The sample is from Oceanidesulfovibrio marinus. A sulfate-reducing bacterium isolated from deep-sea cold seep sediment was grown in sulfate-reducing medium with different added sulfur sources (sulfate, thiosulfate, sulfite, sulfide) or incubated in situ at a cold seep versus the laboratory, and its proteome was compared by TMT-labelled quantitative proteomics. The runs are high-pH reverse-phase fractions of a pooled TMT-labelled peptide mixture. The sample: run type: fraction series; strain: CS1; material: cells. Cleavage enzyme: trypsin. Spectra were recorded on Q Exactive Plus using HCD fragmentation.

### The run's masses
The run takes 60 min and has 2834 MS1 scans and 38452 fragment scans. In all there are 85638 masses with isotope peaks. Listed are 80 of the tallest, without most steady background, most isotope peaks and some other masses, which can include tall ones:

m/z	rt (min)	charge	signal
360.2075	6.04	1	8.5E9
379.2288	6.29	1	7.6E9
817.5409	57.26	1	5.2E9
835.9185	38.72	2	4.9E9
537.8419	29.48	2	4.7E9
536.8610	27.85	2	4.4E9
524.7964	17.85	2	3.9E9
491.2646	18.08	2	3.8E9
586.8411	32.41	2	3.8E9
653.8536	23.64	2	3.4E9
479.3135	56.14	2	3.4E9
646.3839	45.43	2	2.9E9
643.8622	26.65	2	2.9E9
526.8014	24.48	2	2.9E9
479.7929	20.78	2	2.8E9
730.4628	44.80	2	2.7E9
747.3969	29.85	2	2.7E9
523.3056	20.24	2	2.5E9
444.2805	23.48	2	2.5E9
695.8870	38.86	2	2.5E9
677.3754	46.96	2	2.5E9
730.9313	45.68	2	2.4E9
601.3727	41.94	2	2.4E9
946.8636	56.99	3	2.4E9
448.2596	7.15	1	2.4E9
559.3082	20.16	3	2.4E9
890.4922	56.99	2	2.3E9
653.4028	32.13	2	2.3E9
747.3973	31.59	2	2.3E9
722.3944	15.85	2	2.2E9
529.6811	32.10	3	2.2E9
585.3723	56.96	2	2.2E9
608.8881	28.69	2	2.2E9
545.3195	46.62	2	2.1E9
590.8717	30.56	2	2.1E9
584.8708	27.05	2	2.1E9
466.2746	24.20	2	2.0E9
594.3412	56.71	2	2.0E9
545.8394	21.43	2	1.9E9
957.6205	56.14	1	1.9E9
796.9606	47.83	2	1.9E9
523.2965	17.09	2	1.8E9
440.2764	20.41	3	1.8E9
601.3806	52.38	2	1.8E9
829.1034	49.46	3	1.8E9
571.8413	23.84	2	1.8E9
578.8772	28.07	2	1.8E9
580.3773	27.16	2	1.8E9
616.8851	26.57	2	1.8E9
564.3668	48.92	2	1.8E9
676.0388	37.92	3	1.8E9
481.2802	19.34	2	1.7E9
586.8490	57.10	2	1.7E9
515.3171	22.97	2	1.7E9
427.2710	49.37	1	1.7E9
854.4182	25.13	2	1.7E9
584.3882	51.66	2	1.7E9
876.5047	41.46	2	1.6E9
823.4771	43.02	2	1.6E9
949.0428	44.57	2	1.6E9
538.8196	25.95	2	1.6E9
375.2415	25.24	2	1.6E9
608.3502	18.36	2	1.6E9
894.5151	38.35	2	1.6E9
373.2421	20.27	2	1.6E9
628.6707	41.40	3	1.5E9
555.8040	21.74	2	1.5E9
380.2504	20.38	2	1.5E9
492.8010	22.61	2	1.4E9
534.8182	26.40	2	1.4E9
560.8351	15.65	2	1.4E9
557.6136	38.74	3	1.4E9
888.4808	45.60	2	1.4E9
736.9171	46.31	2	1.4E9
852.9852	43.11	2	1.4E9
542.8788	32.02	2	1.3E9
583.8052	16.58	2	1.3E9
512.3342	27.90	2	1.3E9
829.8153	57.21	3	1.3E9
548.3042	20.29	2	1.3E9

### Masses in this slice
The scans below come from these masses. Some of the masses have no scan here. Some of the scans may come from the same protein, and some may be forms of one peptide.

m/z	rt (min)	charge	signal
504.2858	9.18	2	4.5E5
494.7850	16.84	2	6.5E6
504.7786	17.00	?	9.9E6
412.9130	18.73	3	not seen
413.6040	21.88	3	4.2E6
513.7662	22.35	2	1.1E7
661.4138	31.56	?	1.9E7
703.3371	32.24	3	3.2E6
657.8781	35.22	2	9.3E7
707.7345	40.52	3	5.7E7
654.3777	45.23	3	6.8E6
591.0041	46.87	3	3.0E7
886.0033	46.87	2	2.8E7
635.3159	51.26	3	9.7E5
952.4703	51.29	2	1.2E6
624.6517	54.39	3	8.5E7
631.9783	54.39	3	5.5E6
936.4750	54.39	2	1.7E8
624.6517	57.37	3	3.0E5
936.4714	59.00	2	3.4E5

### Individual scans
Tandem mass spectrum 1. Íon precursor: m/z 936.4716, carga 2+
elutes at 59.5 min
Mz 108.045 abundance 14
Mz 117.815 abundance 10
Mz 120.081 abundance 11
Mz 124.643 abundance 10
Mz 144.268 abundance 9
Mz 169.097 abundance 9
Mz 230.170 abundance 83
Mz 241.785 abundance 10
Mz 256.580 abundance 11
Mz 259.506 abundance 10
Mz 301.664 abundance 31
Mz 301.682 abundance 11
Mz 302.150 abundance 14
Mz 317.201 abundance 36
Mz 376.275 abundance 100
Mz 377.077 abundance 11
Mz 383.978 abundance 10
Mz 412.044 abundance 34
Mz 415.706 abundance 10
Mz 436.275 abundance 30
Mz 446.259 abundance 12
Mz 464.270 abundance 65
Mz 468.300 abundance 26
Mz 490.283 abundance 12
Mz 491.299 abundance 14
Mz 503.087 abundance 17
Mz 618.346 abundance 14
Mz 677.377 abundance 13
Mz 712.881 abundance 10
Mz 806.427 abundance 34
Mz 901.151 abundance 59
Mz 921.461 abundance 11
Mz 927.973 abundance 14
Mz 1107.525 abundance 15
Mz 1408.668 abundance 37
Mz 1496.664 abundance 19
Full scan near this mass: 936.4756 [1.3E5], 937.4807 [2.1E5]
Possible sequences:
1. (+229.16)-SFPGFWDEWDK(+229.16) (very strong)
Source protein: 3-phosphoshikimate 1-carboxyvinyltransferase (aroA, A0ABX6NGV2)
Peak labels: 120.081 immonium F; 230.170 tag ion; 302.150 internal FPG; 317.201 b1; 376.275 y1; 436.275 a2; 446.259 b2-H2O; 464.270 b2; 491.299 y2; 618.346 b4; 677.377 y3; 806.427 y4; 921.461 y5; 1107.525 y6; 1408.668 y9; 1496.664 b10

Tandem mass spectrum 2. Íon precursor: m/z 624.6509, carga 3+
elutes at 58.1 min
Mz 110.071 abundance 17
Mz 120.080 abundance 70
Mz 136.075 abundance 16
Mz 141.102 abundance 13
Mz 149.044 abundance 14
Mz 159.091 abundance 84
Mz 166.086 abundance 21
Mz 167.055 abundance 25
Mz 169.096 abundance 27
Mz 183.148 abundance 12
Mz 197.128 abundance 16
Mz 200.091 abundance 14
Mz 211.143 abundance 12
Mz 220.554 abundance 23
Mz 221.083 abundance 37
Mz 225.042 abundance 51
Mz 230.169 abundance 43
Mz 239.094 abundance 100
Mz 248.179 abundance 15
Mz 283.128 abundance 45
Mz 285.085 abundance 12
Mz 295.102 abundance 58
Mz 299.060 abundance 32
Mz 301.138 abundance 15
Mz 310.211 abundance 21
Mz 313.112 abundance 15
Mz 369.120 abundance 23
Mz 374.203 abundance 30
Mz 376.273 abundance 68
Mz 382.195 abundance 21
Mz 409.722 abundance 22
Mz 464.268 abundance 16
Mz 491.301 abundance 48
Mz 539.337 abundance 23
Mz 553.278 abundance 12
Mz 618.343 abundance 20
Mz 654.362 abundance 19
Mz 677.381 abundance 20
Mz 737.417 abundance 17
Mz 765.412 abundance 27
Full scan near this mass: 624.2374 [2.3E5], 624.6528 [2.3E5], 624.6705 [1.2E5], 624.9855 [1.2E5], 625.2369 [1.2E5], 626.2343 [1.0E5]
Same neutral mass as scan 1, in a different charge state. Shared peaks include that scan's b2, b4, y1, y2 and y3.
Possible sequences:
1. (+229.16)-SFPGFWDEWDK(+229.16) (very strong)
Source protein: 3-phosphoshikimate 1-carboxyvinyltransferase (aroA, A0ABX6NGV2)
Peak labels: 120.080 immonium F; 159.091 immonium W; 230.169 tag ion; 376.273 y1; 464.268 b2; 491.301 y2; 618.343 b4; 677.381 y3; 737.417 a5; 765.412 b5

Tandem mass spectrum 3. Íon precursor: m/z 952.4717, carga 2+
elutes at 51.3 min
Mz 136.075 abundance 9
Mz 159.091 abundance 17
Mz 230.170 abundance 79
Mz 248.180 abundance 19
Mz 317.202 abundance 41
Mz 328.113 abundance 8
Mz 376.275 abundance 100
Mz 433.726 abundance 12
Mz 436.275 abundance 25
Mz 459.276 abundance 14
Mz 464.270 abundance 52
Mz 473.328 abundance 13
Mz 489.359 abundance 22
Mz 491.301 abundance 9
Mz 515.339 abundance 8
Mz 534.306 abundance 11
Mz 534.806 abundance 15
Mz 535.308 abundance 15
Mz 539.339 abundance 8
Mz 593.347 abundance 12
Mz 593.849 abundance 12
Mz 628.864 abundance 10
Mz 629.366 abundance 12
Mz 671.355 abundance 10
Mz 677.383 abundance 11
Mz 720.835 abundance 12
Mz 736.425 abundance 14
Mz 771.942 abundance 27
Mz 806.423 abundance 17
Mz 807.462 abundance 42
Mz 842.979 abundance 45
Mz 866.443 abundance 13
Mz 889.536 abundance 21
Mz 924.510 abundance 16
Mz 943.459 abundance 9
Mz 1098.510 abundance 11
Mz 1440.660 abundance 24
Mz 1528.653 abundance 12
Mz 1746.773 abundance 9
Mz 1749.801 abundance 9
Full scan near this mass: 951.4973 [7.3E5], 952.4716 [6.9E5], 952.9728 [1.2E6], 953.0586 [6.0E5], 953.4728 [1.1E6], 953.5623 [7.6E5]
Against scan 2, this peptide measures about 32.00 Da heavier. The peaks in common include scan 2's b2, y1, y2 and y3.
Possible sequences:
1. (+229.16)-SFPGFW(+31.99)DEWDK(+229.16) (strong)
Source protein: 3-phosphoshikimate 1-carboxyvinyltransferase (aroA, A0ABX6NGV2)
Peak labels: 159.091 immonium W; 230.170 tag ion; 317.202 b1; 376.275 y1; 436.275 a2; 464.270 b2; 491.301 y2; 677.383 y3; 720.835 y9++; 806.423 y4; 943.459 prec-H2O++; 1098.510 b7; 1440.660 y9; 1528.653 b10

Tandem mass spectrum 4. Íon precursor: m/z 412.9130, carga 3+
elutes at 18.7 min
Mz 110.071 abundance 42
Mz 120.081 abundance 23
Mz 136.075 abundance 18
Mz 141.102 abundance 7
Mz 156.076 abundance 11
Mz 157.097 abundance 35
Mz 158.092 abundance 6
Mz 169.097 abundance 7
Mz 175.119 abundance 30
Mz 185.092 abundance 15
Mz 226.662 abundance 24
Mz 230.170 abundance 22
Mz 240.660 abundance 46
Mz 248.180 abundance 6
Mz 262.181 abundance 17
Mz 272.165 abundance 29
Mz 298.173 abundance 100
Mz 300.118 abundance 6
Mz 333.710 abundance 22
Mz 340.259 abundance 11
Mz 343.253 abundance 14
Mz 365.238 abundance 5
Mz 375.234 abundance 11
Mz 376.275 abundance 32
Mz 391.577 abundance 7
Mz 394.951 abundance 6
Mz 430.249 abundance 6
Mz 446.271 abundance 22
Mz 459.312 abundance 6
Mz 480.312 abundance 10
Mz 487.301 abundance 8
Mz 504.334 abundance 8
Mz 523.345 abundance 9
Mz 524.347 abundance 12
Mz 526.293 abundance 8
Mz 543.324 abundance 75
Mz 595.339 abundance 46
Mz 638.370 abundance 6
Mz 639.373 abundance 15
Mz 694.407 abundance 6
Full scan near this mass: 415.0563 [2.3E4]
Possible sequences:
1. (+229.16)-LHDVPATVR (very strong)
Source protein: Orotidine 5'-phosphate decarboxylase (pyrF, A0ABX6NIA8)
Peak labels: 110.071 immonium H; 141.102 internal PA-CO; 158.092 y1-NH3; 169.097 internal PA; 175.119 y1; 230.170 tag ion; 240.660 b2++; 272.165 y5++; 298.173 b3++; 343.253 b1; 375.234 y3; 446.271 y4; 480.312 b2; 526.293 y5-NH3; 543.324 y5; 595.339 b3; 694.407 b4

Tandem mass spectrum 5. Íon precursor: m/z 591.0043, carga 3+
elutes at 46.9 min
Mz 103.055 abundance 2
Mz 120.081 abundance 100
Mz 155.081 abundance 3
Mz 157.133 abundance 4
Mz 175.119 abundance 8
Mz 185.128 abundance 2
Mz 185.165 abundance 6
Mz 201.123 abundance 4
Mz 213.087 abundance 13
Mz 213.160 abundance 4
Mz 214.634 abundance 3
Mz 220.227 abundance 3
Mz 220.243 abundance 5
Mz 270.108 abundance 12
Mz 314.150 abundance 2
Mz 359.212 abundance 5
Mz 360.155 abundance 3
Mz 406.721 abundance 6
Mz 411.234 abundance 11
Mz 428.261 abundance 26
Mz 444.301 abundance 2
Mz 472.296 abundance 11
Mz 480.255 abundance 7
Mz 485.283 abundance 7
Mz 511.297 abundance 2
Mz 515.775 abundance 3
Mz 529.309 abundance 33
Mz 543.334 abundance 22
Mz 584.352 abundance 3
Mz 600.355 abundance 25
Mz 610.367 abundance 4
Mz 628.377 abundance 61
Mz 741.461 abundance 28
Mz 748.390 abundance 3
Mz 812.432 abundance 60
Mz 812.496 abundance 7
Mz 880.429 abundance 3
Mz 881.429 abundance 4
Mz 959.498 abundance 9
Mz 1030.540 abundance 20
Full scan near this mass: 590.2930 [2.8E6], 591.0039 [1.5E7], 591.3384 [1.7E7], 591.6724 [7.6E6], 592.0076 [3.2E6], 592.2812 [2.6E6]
Possible sequences:
1. (+229.16)-EIAGPDFAIVTPGVR (very strong)
Source protein: Orotidine 5'-phosphate decarboxylase (pyrF, A0ABX6NIA8)
Peak labels: 120.081 immonium F; 155.081 internal GP; 157.133 internal IA-CO; 175.119 y1; 185.128 internal IA; 185.165 internal IV-CO; 201.123 internal VT; 213.087 internal PD; 213.160 internal IV; 214.634 y4++; 270.108 internal GPD; 359.212 b1; 360.155 internal PDF; 411.234 y4-NH3; 428.261 y4; 444.301 a2; 472.296 b2; 511.297 y5-H2O; 529.309 y5; 543.334 b3; 600.355 b4; 610.367 y6-H2O; 628.377 y6; 741.461 y7; 812.432 b6; 812.496 y8; 959.498 b7; 1030.540 b8

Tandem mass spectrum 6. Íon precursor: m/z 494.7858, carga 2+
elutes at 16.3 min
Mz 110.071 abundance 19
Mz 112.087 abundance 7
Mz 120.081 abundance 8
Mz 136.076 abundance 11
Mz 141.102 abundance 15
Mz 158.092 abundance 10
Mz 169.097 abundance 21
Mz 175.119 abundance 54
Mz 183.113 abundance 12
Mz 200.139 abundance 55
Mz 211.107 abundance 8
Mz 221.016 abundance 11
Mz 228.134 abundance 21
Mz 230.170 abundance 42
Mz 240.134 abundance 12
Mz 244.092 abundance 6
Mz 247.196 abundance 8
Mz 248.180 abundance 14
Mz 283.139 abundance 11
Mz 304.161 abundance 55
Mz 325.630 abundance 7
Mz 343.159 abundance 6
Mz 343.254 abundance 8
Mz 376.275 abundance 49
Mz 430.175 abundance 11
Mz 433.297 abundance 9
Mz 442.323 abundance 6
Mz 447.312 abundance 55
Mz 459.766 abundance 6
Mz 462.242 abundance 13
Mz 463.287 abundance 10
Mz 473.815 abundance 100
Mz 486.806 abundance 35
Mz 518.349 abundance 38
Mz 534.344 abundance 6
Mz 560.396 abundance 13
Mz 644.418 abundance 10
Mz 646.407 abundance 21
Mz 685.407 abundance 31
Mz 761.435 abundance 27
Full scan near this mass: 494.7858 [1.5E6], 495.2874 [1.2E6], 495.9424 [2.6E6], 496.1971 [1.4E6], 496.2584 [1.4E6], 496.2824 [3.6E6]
Possible sequences: unknown

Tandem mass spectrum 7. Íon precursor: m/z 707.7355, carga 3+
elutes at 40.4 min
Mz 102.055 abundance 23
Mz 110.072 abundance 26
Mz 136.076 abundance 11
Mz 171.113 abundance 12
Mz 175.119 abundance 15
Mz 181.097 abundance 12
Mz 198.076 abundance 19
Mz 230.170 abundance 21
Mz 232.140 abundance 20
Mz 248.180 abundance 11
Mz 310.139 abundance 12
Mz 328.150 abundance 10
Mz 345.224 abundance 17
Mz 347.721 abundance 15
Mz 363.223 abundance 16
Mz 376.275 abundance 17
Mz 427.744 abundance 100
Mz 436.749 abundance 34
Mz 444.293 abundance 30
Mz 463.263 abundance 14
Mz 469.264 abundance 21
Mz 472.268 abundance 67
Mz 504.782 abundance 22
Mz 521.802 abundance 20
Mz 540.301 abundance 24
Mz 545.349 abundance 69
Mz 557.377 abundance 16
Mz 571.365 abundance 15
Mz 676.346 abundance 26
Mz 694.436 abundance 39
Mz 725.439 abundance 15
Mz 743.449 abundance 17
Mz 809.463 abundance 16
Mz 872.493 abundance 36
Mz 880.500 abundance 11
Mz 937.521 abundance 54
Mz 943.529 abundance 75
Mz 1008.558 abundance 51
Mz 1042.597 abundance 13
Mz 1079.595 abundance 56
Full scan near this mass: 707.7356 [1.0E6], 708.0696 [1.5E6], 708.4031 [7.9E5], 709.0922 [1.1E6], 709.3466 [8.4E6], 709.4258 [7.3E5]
Possible sequences:
1. (+229.16)-TLTPTEAVAAGADHIVIGR (very strong)
Source protein: Orotidine 5'-phosphate decarboxylase (pyrF, A0ABX6NIA8)
Peak labels: 102.055 immonium E; 110.072 immonium H; 171.113 internal AV; 175.119 y1; 230.170 tag ion; 232.140 y2; 310.139 internal PTE-H2O; 328.150 internal PTE; 345.224 y3; 347.721 y6++; 469.264 y9++; 504.782 y10++; 540.301 y11++; 545.349 b3; 557.377 y5; 694.436 y6; 725.439 b5-H2O; 743.449 b5; 809.463 y7; 872.493 b6; 880.500 y8; 937.521 y9; 943.529 b7; 1008.558 y10; 1042.597 b8; 1079.595 y11

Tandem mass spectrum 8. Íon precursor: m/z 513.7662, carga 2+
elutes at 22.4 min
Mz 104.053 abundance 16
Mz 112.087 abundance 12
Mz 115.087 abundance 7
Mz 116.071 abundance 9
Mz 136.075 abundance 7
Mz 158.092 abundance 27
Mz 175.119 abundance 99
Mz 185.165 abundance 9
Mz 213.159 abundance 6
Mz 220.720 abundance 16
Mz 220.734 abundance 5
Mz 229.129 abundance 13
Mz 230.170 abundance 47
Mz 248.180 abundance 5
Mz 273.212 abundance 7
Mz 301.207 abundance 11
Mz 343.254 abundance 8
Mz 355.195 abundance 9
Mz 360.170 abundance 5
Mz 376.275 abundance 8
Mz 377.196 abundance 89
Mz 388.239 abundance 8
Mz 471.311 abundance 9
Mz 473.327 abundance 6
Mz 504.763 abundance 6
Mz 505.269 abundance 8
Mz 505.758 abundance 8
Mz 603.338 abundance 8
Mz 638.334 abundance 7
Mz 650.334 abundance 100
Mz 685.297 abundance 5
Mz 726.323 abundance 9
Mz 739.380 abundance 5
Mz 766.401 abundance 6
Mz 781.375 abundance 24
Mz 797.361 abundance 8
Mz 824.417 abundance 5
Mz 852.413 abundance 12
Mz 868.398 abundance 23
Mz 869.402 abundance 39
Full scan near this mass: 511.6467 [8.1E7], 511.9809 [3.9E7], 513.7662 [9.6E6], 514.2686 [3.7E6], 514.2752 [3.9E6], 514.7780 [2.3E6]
Possible sequences:
1. (+229.16)-ASFDMAR (very strong)
Source protein: histidine kinase (DQK91_19305, A0A6P1ZCU0)
Peak labels: 104.053 immonium M; 112.087 immonium R-NH3; 158.092 y1-NH3; 175.119 y1; 229.129 y2-NH3; 230.170 tag ion; 273.212 a1; 301.207 b1; 360.170 y3-NH3; 377.196 y3; 388.239 b2; 504.763 prec-H2O++; 505.269 prec-H2O++ 13C; 650.334 b4; 726.323 y6; 781.375 b5; 824.417 a6; 852.413 b6

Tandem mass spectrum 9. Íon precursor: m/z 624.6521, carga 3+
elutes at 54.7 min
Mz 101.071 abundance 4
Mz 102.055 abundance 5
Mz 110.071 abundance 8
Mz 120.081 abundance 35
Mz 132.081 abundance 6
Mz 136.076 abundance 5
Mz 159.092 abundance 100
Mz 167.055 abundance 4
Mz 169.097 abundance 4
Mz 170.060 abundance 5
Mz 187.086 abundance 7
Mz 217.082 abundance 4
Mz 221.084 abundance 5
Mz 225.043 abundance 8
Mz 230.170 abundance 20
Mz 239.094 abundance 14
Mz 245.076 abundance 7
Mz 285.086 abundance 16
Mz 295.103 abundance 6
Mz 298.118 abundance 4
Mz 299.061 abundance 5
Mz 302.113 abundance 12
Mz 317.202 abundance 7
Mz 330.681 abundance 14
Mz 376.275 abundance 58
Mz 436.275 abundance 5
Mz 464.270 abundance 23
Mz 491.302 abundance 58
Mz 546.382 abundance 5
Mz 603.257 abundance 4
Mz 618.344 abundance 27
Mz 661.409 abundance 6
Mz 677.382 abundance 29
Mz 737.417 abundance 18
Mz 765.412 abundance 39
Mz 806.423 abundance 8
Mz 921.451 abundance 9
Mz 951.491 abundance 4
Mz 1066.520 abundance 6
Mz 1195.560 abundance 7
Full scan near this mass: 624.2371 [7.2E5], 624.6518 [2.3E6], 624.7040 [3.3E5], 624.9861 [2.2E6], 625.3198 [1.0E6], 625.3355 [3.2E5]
Same precursor as scan 2, but 3 min earlier. The peaks in common include that scan's b2, b4, b5, y1, y2 and y3.
Possible sequences:
1. (+229.16)-SFPGFWDEWDK(+229.16) (very strong)
Source protein: 3-phosphoshikimate 1-carboxyvinyltransferase (aroA, A0ABX6NGV2)
Peak labels: 102.055 immonium E; 120.081 immonium F; 159.092 immonium W; 217.082 internal DE-CO; 230.170 tag ion; 245.076 internal DE; 302.113 internal WD; 317.202 b1; 330.681 y3-NH3++; 376.275 y1; 436.275 a2; 464.270 b2; 491.302 y2; 603.257 internal PGFWD; 618.344 b4; 677.382 y3; 737.417 a5; 765.412 b5; 806.423 y4; 921.451 y5; 951.491 b6; 1066.520 b7; 1195.560 b8

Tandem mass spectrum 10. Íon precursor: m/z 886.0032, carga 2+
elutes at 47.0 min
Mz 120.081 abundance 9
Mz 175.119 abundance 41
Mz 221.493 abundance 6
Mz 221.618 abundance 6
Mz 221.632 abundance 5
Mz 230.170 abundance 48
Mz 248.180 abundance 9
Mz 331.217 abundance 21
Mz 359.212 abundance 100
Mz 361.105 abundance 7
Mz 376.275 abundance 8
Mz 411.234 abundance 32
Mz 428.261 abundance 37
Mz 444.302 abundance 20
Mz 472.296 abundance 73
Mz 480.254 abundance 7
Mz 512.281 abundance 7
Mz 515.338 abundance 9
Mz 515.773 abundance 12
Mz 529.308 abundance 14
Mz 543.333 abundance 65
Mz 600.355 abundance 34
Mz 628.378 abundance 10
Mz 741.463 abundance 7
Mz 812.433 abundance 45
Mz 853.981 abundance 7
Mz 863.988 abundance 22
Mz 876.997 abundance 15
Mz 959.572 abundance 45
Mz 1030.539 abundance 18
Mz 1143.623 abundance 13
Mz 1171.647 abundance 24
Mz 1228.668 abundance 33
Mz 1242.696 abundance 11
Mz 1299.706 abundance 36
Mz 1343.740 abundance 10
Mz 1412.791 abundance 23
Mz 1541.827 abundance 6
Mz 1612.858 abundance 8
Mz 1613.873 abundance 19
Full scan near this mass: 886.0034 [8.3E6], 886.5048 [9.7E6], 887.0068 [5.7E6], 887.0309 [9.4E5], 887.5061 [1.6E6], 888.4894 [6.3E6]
Same neutral mass as scan 5, at another charge and at about the same time. Shared peaks include that scan's b4, b6, b8, y1, y4, y5, y6 and y7.
Possible sequences:
1. (+229.16)-EIAGPDFAIVTPGVR (very strong)
Source protein: Orotidine 5'-phosphate decarboxylase (pyrF, A0ABX6NIA8)
Peak labels: 120.081 immonium F; 175.119 y1; 230.170 tag ion; 331.217 a1; 359.212 b1; 411.234 y4-NH3; 428.261 y4; 444.302 a2; 472.296 b2; 512.281 y5-NH3; 515.338 a3; 529.308 y5; 543.333 b3; 600.355 b4; 628.378 y6; 741.463 y7; 812.433 b6; 876.997 prec-H2O++; 959.572 y9; 1030.539 b8; 1143.623 b9; 1171.647 y11; 1228.668 y12; 1242.696 b10; 1299.706 y13; 1343.740 b11; 1412.791 y14

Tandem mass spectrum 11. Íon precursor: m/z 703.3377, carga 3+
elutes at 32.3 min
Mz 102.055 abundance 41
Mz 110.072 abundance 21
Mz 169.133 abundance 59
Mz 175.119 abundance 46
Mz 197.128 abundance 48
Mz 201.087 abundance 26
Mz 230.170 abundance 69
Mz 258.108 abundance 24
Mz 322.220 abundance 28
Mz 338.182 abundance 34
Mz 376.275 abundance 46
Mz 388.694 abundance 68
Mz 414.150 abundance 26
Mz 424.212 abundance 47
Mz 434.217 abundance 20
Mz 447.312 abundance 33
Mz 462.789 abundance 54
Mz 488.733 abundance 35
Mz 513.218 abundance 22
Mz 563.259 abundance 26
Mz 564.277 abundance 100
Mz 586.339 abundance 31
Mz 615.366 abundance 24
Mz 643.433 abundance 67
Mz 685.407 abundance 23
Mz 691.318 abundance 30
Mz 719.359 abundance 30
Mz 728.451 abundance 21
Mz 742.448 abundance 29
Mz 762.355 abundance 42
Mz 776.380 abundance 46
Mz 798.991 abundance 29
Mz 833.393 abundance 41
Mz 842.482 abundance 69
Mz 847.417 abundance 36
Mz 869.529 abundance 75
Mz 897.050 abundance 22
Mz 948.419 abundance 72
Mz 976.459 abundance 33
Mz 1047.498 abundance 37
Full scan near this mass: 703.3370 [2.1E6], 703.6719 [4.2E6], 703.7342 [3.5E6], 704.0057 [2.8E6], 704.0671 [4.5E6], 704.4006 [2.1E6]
Possible sequences:
1. (+229.16)-TMEQGAEALDAAQEMQR (very strong)
Source protein: histidine kinase (DQK91_19305, A0A6P1ZCU0)
Peak labels: 102.055 immonium E; 175.119 y1; 230.170 tag ion; 258.108 internal GAE; 434.217 y3; 563.259 y4; 691.318 y5; 719.359 b4; 762.355 y6; 776.380 b5; 833.393 y7; 847.417 b6; 948.419 y8; 976.459 b7; 1047.498 b8

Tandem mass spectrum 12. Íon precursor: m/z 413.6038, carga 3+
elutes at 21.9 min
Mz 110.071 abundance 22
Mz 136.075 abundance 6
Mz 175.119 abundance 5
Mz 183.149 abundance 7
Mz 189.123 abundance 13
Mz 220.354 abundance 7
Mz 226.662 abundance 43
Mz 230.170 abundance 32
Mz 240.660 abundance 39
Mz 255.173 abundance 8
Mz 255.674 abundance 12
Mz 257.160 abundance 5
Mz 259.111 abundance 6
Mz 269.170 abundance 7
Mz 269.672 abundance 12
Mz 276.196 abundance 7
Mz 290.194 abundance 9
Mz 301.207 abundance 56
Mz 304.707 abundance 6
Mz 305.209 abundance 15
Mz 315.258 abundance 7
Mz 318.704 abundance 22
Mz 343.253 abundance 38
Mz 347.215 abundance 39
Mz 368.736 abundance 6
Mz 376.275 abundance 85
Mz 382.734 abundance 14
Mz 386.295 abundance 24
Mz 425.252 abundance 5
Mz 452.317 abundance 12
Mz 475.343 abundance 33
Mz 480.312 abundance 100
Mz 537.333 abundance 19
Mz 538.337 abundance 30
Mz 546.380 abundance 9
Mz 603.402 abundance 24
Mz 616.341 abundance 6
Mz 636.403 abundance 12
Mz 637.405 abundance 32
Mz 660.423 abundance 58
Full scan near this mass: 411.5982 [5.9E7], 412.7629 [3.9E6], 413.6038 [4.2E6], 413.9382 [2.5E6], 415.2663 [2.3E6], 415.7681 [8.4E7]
Possible sequences:
1. (+229.16)-LHVGGAVK(+229.16) (very strong)
Source protein: 3'(2'),5'-bisphosphate nucleotidase CysQ (cysQ, A0ABX6NF94)
Peak labels: 110.071 immonium H; 230.170 tag ion; 240.660 b2++; 290.194 b3++; 315.258 a1; 318.704 b4++; 343.253 b1; 347.215 b5++; 376.275 y1; 382.734 b6++; 452.317 a2; 475.343 y2; 480.312 b2; 546.380 y3; 603.402 y4; 636.403 b4; 660.423 y5

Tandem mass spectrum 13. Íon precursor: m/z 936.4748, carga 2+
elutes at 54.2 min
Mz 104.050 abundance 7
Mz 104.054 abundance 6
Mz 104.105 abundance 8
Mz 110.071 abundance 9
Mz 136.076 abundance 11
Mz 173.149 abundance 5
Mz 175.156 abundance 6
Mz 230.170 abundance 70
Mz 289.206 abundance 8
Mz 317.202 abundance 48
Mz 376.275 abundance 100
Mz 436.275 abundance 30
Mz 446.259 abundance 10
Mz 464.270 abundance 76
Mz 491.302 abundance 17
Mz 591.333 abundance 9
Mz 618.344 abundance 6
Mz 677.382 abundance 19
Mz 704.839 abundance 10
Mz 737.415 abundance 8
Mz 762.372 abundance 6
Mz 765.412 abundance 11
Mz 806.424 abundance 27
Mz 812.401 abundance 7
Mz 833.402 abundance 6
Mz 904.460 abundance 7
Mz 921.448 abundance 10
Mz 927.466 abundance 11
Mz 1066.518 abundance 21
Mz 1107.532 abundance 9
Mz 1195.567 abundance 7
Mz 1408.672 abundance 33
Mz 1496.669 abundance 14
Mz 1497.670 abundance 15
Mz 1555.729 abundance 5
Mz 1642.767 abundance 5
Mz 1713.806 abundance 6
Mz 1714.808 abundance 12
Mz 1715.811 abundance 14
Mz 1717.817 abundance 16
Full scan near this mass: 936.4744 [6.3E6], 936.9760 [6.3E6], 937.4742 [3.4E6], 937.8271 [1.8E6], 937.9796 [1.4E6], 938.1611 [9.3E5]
Same neutral mass as scan 9, in a different charge state. Recurring here: that scan's b5, b7, b8, y1, y2, y3, y4 and y5.
Possible sequences:
1. (+229.16)-SFPGFWDEWDK(+229.16) (very strong)
Source protein: 3-phosphoshikimate 1-carboxyvinyltransferase (aroA, A0ABX6NGV2)
Peak labels: 230.170 tag ion; 289.206 a1; 317.202 b1; 376.275 y1; 436.275 a2; 446.259 b2-H2O; 464.270 b2; 491.302 y2; 618.344 b4; 677.382 y3; 704.839 y9++; 737.415 a5; 765.412 b5; 806.424 y4; 921.448 y5; 927.466 prec-H2O++; 1066.518 b7; 1107.532 y6; 1195.567 b8; 1408.672 y9; 1496.669 b10; 1497.670 b10 13C; 1555.729 y10

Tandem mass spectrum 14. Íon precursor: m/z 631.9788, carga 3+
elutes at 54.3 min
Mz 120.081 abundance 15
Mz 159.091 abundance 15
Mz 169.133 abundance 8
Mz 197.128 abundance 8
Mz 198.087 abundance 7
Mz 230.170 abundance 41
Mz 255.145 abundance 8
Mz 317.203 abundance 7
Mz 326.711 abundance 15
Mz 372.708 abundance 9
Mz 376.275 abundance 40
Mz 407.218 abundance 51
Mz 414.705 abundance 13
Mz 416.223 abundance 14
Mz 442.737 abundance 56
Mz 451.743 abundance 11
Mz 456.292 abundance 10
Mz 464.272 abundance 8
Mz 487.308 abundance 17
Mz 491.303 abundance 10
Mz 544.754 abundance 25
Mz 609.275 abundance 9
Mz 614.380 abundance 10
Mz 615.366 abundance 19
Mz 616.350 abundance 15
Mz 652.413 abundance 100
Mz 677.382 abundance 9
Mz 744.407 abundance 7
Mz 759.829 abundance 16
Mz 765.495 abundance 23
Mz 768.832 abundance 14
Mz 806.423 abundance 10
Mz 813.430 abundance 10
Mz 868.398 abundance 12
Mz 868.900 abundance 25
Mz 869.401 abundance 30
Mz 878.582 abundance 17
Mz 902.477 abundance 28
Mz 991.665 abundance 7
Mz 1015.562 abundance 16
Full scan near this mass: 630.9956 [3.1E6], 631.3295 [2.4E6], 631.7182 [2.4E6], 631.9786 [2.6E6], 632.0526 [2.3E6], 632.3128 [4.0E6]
Possible sequences:
1. (+229.16)-SFPGFWDEWDK(+229.16) plus a sodium ion in place of a proton (+21.982 Da), site not determined (weak)
Source protein: 3-phosphoshikimate 1-carboxyvinyltransferase (aroA, A0ABX6NGV2), if the peptide is right
Peak labels: 120.081 immonium F; 159.091 immonium W; 230.170 tag ion; 317.203 b1; 376.275 y1; 464.272 b2; 491.303 y2; 677.382 y3; 806.423 y4

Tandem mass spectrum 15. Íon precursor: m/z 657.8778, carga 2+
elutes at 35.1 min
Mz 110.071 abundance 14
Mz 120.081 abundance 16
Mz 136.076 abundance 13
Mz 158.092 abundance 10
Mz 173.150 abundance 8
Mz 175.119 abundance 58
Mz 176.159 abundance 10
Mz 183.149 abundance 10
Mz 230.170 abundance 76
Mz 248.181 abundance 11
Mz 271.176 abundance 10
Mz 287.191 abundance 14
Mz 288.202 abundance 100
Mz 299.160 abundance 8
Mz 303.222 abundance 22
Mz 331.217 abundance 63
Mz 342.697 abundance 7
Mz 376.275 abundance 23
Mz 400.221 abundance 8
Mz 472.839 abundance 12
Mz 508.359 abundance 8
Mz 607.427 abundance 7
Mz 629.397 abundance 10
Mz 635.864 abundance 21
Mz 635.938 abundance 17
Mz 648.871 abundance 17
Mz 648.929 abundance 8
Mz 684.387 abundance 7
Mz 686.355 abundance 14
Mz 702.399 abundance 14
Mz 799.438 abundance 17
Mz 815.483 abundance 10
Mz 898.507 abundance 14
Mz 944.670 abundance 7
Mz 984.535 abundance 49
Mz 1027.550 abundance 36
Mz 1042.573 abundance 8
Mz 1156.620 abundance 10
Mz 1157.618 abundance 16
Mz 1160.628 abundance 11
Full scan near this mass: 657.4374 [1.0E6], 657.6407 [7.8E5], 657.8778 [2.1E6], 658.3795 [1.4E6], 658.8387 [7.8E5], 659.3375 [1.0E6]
Possible sequences:
1. (+229.16)-TPEELVEIR (very strong)
Source protein: Orotidine 5'-phosphate decarboxylase (pyrF, A0ABX6NIA8)
Peak labels: 158.092 y1-NH3; 175.119 y1; 230.170 tag ion; 271.176 y2-NH3; 288.202 y2; 303.222 a1; 331.217 b1; 400.221 y3-NH3; 629.397 y5; 648.871 prec-H2O++; 686.355 b4; 799.438 b5; 898.507 b6; 984.535 y8; 1027.550 b7

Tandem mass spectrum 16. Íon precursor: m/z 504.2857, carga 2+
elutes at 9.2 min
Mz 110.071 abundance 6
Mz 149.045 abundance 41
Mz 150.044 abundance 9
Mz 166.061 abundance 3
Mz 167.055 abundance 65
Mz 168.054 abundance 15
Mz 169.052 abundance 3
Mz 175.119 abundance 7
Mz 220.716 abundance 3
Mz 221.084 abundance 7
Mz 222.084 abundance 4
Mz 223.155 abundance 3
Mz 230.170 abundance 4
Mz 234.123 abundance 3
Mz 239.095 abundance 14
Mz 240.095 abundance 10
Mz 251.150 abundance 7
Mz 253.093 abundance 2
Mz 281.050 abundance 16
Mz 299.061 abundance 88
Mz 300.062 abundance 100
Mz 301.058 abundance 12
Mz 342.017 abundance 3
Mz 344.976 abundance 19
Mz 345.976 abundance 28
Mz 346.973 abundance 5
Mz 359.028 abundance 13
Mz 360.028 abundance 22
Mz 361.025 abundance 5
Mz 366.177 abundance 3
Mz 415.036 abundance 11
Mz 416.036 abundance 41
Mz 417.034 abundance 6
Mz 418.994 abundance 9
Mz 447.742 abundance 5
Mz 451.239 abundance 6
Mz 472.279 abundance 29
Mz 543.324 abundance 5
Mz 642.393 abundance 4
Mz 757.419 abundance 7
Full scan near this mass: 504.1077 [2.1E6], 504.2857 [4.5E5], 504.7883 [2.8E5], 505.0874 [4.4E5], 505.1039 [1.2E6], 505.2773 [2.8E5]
Against scan 4, the neutral mass is about 229.16 Da lighter. Shared peaks include that scan's y1 and y5. Shifted by that mass: that scan's b2 to 251.150, b3 to 366.177.
Possible sequences:
1. LHDVPATVR (strong)
Source protein: Orotidine 5'-phosphate decarboxylase (pyrF, A0ABX6NIA8)
Peak labels: 110.071 immonium H; 175.119 y1; 223.155 a2; 251.150 b2; 366.177 b3; 447.742 y8++; 543.324 y5; 642.393 y6; 757.419 y7

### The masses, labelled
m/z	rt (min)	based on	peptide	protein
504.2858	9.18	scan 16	LHDVPATVR	pyrF
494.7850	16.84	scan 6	no label	-
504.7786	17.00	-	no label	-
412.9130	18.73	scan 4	(+229.16)-LHDVPATVR	pyrF
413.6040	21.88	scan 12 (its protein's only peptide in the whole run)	(+229.16)-LHVGGAVK(+229.16)	cysQ (rests on one peptide)
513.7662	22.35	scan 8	(+229.16)-ASFDMAR	histidine kinase (A0A6P1ZCU0)
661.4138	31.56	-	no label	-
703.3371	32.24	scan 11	(+229.16)-TMEQGAEALDAAQEMQR	histidine kinase (A0A6P1ZCU0)
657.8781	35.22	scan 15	(+229.16)-TPEELVEIR	pyrF
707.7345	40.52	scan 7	(+229.16)-TLTPTEAVAAGADHIVIGR	pyrF
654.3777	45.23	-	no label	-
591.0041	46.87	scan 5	(+229.16)-EIAGPDFAIVTPGVR	pyrF
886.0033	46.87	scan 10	(+229.16)-EIAGPDFAIVTPGVR	pyrF
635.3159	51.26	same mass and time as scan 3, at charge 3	(+229.16)-SFPGFW(+31.99)DEWDK(+229.16)	aroA
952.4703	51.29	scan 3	(+229.16)-SFPGFW(+31.99)DEWDK(+229.16)	aroA
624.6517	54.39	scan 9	(+229.16)-SFPGFWDEWDK(+229.16)	aroA
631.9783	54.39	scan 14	(+229.16)-SFPGFWDEWDK(+229.16) with a sodium ion in place of a proton (+21.982 Da); the site is not settled (only a guess)	aroA, if the peptide is right
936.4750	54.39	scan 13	(+229.16)-SFPGFWDEWDK(+229.16)	aroA
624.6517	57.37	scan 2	(+229.16)-SFPGFWDEWDK(+229.16)	aroA
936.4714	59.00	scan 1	(+229.16)-SFPGFWDEWDK(+229.16)	aroA

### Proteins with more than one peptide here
- Scans 4, 5, 7, 10, 15 and 16: 4 peptides of Orotidine 5'-phosphate decarboxylase (pyrF, A0ABX6NIA8). These scans cover residues 68-76, 136-144, 168-182 and 196-214 of its 235 residues.
- Scans 8 and 11: 2 peptides of histidine kinase (DQK91_19305, A0A6P1ZCU0). These scans cover residues 42-58 and 95-101 of its 493 residues.